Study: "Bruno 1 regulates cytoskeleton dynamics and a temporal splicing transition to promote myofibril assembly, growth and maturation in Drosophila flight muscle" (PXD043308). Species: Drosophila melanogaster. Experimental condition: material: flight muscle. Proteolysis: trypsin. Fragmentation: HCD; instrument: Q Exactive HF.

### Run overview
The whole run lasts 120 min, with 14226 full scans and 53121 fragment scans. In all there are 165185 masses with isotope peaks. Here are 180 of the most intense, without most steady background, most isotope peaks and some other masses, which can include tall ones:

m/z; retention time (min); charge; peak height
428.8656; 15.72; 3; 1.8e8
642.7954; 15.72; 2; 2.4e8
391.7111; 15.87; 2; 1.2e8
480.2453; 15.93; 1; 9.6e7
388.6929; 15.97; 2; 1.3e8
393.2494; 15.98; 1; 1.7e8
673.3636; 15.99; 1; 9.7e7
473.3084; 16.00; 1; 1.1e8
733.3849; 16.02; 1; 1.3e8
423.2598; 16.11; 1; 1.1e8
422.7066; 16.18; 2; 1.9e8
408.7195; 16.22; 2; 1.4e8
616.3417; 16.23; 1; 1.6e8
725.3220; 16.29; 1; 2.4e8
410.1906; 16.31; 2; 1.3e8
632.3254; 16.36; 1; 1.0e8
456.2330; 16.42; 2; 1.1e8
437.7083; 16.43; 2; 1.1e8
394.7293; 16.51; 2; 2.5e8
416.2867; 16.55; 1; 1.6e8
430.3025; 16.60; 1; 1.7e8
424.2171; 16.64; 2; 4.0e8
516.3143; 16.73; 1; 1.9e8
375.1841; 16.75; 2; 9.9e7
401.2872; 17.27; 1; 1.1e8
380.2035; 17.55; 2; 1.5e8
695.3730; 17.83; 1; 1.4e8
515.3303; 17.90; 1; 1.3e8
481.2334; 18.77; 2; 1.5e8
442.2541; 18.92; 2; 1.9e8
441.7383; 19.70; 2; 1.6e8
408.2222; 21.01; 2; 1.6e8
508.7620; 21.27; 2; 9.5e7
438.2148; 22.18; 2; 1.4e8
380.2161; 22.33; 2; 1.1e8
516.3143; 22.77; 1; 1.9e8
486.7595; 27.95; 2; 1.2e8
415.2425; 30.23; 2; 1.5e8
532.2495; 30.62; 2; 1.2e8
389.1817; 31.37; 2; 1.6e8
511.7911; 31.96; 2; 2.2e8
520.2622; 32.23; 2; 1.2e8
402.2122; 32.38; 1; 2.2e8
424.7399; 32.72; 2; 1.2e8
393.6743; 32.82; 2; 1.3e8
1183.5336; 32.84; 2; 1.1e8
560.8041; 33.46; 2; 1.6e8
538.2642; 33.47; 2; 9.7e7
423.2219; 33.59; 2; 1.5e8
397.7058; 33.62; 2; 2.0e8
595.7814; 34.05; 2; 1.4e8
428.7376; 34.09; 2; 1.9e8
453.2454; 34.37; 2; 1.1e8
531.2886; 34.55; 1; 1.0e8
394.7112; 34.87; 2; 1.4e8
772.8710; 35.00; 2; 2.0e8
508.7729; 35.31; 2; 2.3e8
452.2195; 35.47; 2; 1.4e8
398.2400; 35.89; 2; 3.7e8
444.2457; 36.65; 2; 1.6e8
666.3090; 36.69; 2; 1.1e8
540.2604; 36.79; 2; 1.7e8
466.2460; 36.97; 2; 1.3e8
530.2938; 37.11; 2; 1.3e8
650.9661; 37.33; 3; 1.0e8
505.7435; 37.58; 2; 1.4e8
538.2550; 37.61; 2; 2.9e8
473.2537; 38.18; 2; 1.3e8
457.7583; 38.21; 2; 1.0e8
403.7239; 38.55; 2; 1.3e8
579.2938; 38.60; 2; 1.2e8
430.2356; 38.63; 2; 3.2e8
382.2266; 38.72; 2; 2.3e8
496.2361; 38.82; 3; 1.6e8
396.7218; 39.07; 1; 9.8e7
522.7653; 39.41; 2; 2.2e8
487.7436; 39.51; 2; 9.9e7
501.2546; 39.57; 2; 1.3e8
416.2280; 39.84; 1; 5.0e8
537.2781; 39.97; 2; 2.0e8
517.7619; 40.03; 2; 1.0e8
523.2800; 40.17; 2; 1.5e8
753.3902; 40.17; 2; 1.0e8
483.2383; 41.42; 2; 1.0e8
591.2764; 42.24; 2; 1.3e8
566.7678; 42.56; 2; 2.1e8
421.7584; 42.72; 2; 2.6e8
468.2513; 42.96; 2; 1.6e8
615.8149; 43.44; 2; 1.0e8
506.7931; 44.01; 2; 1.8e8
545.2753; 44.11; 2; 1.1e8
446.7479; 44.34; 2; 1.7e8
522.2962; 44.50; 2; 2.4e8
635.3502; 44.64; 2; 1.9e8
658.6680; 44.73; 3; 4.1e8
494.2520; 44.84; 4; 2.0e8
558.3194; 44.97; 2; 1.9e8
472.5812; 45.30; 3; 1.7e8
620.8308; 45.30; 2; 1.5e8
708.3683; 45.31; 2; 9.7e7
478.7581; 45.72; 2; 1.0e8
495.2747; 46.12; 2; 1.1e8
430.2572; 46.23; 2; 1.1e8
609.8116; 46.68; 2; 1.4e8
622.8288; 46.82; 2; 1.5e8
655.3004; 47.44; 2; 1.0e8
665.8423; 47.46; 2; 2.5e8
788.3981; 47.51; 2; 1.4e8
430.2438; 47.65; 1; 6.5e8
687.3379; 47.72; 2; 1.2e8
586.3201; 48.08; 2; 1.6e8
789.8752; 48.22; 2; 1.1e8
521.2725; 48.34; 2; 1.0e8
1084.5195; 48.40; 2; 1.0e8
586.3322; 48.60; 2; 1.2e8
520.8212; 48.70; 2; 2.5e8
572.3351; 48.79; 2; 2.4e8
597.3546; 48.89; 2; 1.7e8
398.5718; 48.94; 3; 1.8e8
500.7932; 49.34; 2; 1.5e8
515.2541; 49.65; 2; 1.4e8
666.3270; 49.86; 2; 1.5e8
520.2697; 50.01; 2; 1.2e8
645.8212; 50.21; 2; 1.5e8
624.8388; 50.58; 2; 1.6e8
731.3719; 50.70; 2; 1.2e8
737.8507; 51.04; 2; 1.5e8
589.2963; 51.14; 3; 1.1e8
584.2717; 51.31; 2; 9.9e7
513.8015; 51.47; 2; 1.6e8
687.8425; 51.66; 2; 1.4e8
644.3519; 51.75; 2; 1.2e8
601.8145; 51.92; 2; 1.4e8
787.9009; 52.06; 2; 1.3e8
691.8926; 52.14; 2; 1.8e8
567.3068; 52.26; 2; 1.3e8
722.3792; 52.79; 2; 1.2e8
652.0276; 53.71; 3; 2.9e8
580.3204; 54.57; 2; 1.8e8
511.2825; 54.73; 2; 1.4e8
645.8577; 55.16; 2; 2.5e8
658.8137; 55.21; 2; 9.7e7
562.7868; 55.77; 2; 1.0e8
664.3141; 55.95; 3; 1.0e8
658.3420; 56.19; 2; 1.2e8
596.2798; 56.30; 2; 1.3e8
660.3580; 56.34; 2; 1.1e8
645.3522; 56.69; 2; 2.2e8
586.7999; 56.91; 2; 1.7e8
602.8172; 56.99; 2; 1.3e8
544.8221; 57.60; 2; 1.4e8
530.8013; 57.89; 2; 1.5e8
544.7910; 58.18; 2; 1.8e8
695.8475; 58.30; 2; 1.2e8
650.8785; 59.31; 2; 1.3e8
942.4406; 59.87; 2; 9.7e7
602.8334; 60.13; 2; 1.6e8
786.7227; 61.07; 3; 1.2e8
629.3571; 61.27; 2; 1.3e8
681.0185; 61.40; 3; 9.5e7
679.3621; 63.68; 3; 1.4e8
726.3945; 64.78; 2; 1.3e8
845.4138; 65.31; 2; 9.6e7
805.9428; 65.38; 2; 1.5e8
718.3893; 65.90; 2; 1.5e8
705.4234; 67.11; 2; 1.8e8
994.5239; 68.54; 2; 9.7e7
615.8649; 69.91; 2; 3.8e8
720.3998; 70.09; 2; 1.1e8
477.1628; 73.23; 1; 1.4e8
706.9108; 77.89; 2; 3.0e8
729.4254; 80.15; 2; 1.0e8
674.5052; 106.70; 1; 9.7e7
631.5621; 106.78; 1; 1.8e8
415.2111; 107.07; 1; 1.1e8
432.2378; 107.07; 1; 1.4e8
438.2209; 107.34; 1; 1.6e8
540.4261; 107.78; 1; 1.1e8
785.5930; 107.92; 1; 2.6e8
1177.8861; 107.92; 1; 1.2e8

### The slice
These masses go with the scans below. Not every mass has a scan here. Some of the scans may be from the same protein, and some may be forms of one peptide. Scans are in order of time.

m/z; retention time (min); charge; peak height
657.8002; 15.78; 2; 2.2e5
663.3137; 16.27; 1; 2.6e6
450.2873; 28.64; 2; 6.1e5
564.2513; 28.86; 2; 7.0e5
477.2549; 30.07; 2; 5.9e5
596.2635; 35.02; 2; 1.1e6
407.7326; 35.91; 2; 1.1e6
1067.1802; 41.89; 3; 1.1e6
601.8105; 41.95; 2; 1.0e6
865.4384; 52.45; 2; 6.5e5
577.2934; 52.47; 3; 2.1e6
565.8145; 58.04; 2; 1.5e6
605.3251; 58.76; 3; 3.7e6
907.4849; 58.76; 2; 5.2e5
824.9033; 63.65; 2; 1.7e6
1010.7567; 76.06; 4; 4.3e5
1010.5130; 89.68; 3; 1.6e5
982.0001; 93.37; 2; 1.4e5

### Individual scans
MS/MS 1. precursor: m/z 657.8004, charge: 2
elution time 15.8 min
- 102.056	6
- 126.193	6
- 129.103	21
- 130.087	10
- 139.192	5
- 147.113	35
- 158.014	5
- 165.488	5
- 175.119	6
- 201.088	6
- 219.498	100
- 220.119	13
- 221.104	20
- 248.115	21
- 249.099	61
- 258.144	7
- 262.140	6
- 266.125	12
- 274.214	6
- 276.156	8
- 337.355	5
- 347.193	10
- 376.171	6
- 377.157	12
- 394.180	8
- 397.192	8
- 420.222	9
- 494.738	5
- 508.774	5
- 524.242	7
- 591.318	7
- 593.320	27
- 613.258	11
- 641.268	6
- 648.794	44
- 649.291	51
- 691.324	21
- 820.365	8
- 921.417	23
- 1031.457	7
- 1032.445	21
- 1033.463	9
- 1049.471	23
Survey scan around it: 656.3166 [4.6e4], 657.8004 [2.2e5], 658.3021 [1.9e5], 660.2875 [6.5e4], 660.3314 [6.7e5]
Best match: QHQTETGGEAEK
Match probability: 99%
Peaks accounted for: 147.113 y1 | 276.156 y2 | 347.193 y3 | 691.324 y7 | 820.365 y8 | 921.417 y9 | 1049.471 y10 | 266.125 b2 | 394.180 b3 | 129.103 y1-H2O | 130.087 y1-NH3 | 258.144 y2-H2O | 1031.457 y10-H2O | 1032.445 y10-NH3 | 248.115 b2-H2O | 249.099 b2-NH3 | 376.171 b3-H2O | 377.157 b3-NH3 | 648.794 parent-H2O++ | 649.291 parent-NH3++ | 201.088 int EA | 102.056 E immonium

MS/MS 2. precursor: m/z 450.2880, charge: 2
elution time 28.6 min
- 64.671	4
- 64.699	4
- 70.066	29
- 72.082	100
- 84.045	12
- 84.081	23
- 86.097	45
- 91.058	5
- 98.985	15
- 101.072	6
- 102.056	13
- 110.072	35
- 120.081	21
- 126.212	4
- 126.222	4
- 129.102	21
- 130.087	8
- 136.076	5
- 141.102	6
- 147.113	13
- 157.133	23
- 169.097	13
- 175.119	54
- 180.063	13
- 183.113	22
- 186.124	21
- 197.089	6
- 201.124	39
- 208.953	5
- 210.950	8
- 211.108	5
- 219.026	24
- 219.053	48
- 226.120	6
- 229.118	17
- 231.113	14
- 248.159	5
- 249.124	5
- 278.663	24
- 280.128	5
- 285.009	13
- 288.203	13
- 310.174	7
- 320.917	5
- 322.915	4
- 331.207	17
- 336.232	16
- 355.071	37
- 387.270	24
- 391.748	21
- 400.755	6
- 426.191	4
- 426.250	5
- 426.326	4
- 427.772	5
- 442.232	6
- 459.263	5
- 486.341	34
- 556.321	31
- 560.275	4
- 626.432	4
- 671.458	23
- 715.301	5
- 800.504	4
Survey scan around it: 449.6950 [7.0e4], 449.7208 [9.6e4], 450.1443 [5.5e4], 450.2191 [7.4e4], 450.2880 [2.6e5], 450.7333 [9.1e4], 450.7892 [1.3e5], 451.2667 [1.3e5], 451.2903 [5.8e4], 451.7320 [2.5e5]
Best match: VEVLKGVR
Match probability: 25%
Peaks accounted for: 175.119 y1 | 331.207 y3 | 671.458 y6 | 336.232 y6++ | 800.504 y7 | 400.755 y7++ | 229.118 b2 | 391.748 y7-H2O++ | 211.108 b2-H2O | 310.174 b3-H2O | 201.124 a2 | 72.082 V immonium | 84.045 E-H2O immonium | 84.081 K-NH3 immonium | 86.097 L/I immonium | 102.056 E immonium

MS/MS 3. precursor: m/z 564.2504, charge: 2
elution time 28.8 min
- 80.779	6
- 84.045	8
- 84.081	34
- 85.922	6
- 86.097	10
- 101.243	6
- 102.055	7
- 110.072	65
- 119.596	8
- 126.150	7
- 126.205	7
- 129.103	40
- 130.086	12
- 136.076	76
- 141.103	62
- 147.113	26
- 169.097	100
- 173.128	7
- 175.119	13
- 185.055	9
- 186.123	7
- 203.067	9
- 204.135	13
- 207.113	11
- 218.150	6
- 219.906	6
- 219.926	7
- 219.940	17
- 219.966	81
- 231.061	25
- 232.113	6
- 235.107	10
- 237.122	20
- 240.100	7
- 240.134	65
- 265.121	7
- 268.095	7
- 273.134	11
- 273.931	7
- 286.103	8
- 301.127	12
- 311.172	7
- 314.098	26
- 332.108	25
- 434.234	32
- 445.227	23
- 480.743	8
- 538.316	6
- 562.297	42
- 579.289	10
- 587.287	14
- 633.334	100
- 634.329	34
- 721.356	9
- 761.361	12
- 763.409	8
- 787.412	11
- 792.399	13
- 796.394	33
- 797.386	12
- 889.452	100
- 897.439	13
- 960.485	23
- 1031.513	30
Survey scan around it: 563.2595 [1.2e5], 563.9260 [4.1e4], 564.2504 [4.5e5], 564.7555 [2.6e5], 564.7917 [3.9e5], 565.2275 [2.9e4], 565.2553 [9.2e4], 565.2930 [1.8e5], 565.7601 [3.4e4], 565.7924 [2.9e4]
Best match: DDTYAQSATR
Match probability: 99%
Peaks accounted for: 175.119 y1 | 434.234 y4 | 562.297 y5 | 633.334 y6 | 796.394 y7 | 897.439 y8 | 231.061 b2 | 332.108 b3 | 273.134 y5-NH3++ | 314.098 b3-H2O | 203.067 a2 | 84.045 Q-NH3 immonium | 136.076 Y immonium

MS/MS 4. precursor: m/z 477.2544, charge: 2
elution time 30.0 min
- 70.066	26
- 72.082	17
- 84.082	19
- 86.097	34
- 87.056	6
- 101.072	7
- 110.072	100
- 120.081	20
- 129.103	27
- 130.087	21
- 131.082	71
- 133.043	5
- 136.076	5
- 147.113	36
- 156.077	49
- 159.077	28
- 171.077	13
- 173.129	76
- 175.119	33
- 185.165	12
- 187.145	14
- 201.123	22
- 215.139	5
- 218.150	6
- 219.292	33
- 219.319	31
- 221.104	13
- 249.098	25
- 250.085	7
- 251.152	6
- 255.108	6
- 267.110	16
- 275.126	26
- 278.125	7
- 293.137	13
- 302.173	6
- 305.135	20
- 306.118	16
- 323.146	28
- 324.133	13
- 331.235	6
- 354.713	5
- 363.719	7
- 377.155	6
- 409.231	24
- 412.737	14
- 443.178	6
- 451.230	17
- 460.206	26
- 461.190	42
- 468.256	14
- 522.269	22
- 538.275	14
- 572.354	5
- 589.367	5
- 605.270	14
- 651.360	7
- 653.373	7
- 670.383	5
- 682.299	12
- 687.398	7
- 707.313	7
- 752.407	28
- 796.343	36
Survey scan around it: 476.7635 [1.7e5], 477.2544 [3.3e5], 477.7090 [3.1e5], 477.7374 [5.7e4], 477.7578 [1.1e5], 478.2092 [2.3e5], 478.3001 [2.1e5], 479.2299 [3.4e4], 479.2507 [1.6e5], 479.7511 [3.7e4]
Best match: EHQLDLAK
Match probability: 99%
Peaks accounted for: 147.113 y1 | 218.150 y2 | 331.235 y3 | 412.737 y7++ | 267.110 b2 | 129.103 y1-H2O | 130.087 y1-NH3 | 201.123 y2-NH3 | 670.383 y6-NH3 | 249.098 b2-H2O | 377.155 b3-H2O | 605.270 b5-H2O | 468.256 parent-H2O++ | 84.082 K-NH3 immonium | 86.097 L/I immonium | 101.072 Q immonium | 110.072 H immonium

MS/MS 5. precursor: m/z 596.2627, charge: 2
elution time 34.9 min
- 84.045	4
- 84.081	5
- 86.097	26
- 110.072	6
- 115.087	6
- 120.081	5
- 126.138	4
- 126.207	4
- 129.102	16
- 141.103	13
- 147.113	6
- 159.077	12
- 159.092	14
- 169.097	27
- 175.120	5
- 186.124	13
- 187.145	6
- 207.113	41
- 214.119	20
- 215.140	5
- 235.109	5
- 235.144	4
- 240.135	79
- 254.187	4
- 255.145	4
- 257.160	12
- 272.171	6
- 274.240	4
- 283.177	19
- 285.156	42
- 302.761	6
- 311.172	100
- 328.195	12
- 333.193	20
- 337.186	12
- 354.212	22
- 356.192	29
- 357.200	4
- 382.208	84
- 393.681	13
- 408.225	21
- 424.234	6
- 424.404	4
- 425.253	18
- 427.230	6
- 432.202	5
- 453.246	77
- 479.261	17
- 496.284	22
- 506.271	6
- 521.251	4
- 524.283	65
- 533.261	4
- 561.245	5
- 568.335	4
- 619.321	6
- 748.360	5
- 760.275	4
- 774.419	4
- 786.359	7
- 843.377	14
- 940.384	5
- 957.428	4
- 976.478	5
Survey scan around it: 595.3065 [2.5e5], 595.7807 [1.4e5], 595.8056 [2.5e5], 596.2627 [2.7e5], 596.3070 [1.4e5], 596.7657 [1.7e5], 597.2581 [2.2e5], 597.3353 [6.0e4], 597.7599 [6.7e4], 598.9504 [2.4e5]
Best match: none found

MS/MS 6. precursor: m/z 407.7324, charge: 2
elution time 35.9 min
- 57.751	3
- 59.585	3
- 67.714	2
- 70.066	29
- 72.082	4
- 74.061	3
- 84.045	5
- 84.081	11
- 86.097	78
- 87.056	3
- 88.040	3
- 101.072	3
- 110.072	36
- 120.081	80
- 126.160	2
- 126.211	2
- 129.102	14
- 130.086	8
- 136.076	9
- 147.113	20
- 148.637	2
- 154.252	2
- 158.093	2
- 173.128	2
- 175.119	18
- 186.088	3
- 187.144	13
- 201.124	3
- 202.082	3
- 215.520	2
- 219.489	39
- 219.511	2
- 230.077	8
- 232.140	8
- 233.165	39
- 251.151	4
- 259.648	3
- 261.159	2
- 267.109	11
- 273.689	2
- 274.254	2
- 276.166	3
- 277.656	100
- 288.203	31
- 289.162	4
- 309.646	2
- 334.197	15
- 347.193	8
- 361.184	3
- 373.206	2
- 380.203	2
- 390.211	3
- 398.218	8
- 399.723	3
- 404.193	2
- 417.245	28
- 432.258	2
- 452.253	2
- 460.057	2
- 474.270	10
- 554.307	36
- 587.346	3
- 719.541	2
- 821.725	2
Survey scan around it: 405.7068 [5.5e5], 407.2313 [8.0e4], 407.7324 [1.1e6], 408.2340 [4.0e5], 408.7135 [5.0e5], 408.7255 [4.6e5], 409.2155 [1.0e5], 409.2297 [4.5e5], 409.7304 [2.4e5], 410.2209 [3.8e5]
Best match: unassigned

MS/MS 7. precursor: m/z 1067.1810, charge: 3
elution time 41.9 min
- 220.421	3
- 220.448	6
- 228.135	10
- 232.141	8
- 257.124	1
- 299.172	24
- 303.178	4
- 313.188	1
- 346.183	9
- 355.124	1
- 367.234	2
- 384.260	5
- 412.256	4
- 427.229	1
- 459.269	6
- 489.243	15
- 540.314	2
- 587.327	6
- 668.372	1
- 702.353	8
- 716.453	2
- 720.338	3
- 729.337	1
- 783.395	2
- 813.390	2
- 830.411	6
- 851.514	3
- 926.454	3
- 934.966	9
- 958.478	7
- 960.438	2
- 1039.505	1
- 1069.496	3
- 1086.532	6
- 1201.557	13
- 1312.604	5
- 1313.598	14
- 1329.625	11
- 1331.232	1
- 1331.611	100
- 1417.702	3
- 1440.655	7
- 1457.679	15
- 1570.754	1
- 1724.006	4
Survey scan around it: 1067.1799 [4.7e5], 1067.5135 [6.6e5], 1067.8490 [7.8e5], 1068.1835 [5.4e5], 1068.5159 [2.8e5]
Best match: no peptide assigned

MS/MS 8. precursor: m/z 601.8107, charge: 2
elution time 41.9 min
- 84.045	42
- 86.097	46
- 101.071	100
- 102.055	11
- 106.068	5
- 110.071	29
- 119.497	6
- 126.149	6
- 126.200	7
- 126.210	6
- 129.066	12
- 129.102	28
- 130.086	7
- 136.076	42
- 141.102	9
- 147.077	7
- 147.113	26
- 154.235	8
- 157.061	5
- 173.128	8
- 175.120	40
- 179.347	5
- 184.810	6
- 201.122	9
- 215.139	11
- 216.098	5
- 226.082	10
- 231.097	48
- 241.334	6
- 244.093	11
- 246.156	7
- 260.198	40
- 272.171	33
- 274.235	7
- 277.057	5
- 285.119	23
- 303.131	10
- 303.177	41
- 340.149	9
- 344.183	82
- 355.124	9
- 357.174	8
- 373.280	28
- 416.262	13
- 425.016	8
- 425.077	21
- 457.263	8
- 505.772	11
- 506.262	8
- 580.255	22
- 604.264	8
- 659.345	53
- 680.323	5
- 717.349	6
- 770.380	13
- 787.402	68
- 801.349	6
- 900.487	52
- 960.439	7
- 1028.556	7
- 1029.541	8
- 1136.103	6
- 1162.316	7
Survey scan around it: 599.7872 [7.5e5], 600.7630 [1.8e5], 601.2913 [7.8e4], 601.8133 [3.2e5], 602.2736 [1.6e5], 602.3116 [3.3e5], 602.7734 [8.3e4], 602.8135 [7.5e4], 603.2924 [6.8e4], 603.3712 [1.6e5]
Best match: SSQLQNELGAR
Match probability: 99%
Peaks accounted for: 175.120 y1 | 246.156 y2 | 303.177 y3 | 416.262 y4 | 659.345 y6 | 787.402 y7 | 900.487 y8 | 1028.556 y9 | 303.131 b3 | 770.380 y7-NH3 | 505.772 y9-H2O++ | 506.262 y9-NH3++ | 157.061 b2-H2O | 285.119 b3-H2O | 147.077 a2 | 357.174 int NEL | 84.045 E-H2O immonium | 86.097 L/I immonium | 101.071 Q immonium | 102.055 E immonium

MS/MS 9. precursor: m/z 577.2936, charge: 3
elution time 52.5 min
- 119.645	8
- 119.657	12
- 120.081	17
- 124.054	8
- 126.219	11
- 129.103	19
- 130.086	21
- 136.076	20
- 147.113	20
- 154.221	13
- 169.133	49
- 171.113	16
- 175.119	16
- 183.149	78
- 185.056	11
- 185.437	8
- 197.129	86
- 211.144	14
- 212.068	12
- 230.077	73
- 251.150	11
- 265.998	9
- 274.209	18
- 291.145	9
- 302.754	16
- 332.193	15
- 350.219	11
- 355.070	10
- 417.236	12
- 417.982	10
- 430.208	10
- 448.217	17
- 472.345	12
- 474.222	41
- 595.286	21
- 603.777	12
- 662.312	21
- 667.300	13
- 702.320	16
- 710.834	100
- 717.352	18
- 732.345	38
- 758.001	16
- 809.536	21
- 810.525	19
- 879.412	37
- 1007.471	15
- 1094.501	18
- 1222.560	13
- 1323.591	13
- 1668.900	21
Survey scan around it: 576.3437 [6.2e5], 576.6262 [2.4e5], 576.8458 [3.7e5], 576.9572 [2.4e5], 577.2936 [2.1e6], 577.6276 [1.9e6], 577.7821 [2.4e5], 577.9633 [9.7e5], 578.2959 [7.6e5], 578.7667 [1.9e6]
Best match: VPIPTQSQFHFSGER
Match probability: 99%
Peaks accounted for: 175.119 y1 | 448.217 y4 | 595.286 y5 | 732.345 y6 | 879.412 y7 | 1007.471 y8 | 1094.501 y9 | 1222.560 y10 | 662.312 y11++ | 710.834 y12++ | 197.129 b2 | 430.208 y4-H2O | 702.320 y12-NH3++ | 169.133 a2 | 183.149 int PI-CO | 211.144 int PI | 120.081 F immonium

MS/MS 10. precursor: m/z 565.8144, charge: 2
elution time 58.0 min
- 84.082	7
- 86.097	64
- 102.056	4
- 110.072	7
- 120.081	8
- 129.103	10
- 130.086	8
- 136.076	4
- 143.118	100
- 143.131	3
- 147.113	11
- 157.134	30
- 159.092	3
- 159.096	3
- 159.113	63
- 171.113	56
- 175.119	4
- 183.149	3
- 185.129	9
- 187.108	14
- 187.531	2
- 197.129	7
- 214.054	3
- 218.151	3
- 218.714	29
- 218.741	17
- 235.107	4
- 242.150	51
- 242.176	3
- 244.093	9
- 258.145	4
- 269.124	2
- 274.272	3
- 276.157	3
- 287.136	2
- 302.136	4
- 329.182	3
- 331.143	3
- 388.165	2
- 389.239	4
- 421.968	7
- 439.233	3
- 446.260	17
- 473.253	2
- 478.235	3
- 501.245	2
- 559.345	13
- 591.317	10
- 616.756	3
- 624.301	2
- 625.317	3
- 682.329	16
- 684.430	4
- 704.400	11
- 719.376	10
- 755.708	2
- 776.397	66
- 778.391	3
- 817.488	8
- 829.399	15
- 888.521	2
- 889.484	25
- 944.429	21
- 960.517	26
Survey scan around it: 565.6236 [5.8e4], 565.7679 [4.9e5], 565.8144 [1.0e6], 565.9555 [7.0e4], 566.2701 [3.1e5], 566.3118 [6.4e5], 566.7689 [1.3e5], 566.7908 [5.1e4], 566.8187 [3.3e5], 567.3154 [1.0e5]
Best match: GIALGC(cam)LGLEK
Match probability: 99%
Peaks accounted for: 147.113 y1 | 276.157 y2 | 389.239 y3 | 446.260 y4 | 559.345 y5 | 719.376 y6 | 776.397 y7 | 889.484 y8 | 960.517 y9 | 171.113 b2 | 242.150 b3 | 129.103 y1-H2O | 130.086 y1-NH3 | 258.145 y2-H2O | 143.118 a2 | 157.134 int IA-CO | 185.129 int IA | 331.143 int LGC(cam) | 388.165 int GC(cam)LG | 84.082 K-NH3 immonium | 86.097 L/I immonium | 102.056 E immonium
Probable co-eluting peptide: SVDFGWYTR [z=2] - 175.119 y1 | 187.108 b2 | 302.136 b3 | 439.233 y3 | 682.329 y5 | 829.399 y6 | 944.429 y7

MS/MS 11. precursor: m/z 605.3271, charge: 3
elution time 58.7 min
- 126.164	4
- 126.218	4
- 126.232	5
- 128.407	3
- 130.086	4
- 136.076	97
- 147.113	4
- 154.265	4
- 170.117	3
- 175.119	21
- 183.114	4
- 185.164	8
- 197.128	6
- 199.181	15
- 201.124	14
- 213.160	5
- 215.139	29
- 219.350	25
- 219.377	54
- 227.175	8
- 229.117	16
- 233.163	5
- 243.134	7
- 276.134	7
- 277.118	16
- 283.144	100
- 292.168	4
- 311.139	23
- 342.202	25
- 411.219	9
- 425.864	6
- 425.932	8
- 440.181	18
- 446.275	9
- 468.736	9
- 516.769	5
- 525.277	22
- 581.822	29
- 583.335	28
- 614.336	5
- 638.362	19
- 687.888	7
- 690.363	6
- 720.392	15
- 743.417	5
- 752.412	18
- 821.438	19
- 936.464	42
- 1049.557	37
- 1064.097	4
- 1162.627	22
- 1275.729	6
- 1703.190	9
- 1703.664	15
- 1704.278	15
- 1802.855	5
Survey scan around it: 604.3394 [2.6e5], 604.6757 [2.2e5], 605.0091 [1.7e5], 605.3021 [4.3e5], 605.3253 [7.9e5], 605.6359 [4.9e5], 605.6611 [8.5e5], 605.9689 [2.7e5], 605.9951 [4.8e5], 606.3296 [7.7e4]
Best match: YFEVILIDTHHSAIR
Match probability: 99%
Peaks accounted for: 175.119 y1 | 446.275 y4 | 583.335 y5 | 292.168 y5++ | 720.392 y6 | 821.438 y7 | 411.219 y7++ | 936.464 y8 | 468.736 y8++ | 1049.557 y9 | 525.277 y9++ | 1162.627 y10 | 581.822 y10++ | 1275.729 y11 | 638.362 y11++ | 687.888 y12++ | 752.412 y13++ | 311.139 b2 | 440.181 b3 | 516.769 y9-NH3++ | 743.417 y13-H2O++ | 283.144 a2 | 185.164 int VI-CO | 199.181 int IL-CO | 201.124 int EV-CO | 213.160 int VI | 227.175 int IL | 229.117 int EV | 277.118 int FE | 342.202 int EVI | 136.076 Y immonium

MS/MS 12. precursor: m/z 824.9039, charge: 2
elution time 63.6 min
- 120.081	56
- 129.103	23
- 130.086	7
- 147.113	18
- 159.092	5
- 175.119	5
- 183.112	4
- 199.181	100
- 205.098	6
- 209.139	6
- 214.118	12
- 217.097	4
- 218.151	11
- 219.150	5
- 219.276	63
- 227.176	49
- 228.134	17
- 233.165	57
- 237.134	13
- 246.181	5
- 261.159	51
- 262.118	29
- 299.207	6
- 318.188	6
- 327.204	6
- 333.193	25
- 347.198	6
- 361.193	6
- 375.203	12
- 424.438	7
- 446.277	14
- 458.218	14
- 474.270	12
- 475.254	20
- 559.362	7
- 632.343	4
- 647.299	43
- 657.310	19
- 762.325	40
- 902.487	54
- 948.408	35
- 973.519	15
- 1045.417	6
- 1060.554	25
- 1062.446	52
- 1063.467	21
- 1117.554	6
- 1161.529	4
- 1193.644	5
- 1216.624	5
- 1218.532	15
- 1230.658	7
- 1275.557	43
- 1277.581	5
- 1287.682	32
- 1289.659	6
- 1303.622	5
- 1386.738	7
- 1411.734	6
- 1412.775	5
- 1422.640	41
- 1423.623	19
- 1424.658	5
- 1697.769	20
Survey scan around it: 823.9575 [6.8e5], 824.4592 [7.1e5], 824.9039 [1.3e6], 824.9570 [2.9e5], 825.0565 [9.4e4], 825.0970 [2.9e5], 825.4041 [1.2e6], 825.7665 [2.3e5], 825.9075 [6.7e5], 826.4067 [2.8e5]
Best match: LIFGGVNWDGDQEAK
Match probability: 99%
Peaks accounted for: 147.113 y1 | 218.151 y2 | 347.198 y3 | 475.254 y4 | 647.299 y6 | 762.325 y7 | 948.408 y8 | 1062.446 y9 | 1161.529 y10 | 1218.532 y11 | 1275.557 y12 | 1422.640 y13 | 227.176 b2 | 129.103 y1-H2O | 130.086 y1-NH3 | 458.218 y4-NH3 | 1045.417 y9-NH3 | 199.181 a2 | 205.098 int FG | 214.118 int VN | 262.118 int FGG | 375.203 int IFGG | 120.081 F immonium | 159.092 W immonium
Probable co-eluting peptide: IFVGGLSAPTTLEDVK [z=2] - 246.181 y2 | 261.159 b2 | 474.270 b5 | 902.487 y8 | 973.519 y9 | 1060.554 y10 | 1230.658 y12 | 1287.682 y13

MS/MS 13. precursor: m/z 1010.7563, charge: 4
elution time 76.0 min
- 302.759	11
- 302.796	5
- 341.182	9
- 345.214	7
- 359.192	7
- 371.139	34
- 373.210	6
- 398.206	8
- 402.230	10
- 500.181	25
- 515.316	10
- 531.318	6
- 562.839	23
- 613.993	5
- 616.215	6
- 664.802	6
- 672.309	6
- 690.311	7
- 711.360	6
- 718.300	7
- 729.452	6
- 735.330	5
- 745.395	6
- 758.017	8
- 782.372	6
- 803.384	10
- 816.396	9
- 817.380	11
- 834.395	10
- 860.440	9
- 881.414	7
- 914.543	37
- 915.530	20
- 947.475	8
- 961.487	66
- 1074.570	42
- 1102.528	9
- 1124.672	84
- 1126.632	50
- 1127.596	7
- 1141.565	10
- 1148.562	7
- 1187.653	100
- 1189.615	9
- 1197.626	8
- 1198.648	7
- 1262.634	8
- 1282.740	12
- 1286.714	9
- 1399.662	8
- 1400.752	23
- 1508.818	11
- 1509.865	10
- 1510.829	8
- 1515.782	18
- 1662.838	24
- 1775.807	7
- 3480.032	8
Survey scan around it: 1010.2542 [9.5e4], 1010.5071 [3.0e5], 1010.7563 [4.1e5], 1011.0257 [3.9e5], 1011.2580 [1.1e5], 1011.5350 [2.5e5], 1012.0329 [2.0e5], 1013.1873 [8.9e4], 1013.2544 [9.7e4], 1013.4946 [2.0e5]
Best match: not identified

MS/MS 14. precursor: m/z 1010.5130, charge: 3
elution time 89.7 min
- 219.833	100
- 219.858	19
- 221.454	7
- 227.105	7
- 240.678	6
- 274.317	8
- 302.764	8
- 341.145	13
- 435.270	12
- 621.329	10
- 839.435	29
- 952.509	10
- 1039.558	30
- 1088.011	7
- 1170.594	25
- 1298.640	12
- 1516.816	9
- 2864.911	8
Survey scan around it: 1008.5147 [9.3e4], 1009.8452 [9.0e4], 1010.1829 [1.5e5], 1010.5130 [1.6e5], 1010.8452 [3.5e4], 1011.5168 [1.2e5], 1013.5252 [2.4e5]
Best match: VSVGGLC(cam)QQFSLPENIQMSLFAADFLR at M+2
Match probability: 85%
Peaks accounted for: 435.270 y3 | 621.329 y5 | 839.435 y7 | 952.509 y8 | 1039.558 y9 | 1170.594 y10 | 1298.640 y11 | 341.145 int PEN

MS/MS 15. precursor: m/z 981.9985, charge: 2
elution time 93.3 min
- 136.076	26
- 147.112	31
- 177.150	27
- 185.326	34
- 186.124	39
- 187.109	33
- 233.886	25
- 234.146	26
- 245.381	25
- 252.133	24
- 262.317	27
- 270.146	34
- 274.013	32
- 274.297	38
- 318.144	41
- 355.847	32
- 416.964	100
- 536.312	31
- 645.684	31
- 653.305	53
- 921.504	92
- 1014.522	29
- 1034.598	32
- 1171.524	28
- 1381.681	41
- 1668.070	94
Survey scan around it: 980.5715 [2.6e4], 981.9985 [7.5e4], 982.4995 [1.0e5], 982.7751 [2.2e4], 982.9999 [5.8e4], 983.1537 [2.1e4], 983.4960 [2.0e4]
Best match: VSTFFSEMLSAVQFIEK
Match probability: 90%
Peaks accounted for: 147.112 y1 | 536.312 y4 | 921.504 y8 | 1034.598 y9 | 1381.681 y12 | 187.109 b2 | 270.146 b3-H2O

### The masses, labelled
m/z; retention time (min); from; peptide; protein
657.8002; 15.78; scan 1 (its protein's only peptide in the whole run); QHQTETGGEAEK; mub (rests on one peptide)
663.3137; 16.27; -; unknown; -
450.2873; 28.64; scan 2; VEVLKGVR (only a guess); Dbct, if the peptide is right
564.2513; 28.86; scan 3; DDTYAQSATR; l(2)37Bb
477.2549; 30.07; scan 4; EHQLDLAK; Dbct
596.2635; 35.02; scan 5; unknown; -
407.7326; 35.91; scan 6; unknown; -
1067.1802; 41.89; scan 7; unknown; -
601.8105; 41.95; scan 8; SSQLQNELGAR; l(2)37Bb
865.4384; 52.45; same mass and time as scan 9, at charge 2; VPIPTQSQFHFSGER; l(2)37Bb
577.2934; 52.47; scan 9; VPIPTQSQFHFSGER; l(2)37Bb
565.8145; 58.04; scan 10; GIALGC(cam)LGLEK; l(2)37Bb
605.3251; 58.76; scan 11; YFEVILIDTHHSAIR; RpL15
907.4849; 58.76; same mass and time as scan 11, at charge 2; YFEVILIDTHHSAIR; RpL15
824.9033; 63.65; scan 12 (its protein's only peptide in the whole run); LIFGGVNWDGDQEAK; Arl6IP1 (rests on one peptide)
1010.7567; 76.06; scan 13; unknown; -
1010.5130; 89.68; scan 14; VSVGGLC(cam)QQFSLPENIQMSLFAADFLR at M+2; l(2)37Bb
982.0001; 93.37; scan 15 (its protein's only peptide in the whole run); VSTFFSEMLSAVQFIEK; Fam114A (rests on one peptide)

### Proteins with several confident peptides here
- Scans 3, 8, 9, 10 and 14: 5 peptides of FAD-dependent oxidoreductase domain-containing protein 1 homolog (l(2)37Bb, Q9VJ10). These scans cover residues 68-82, 132-168, 202-212 and 232-242 of its 515 residues.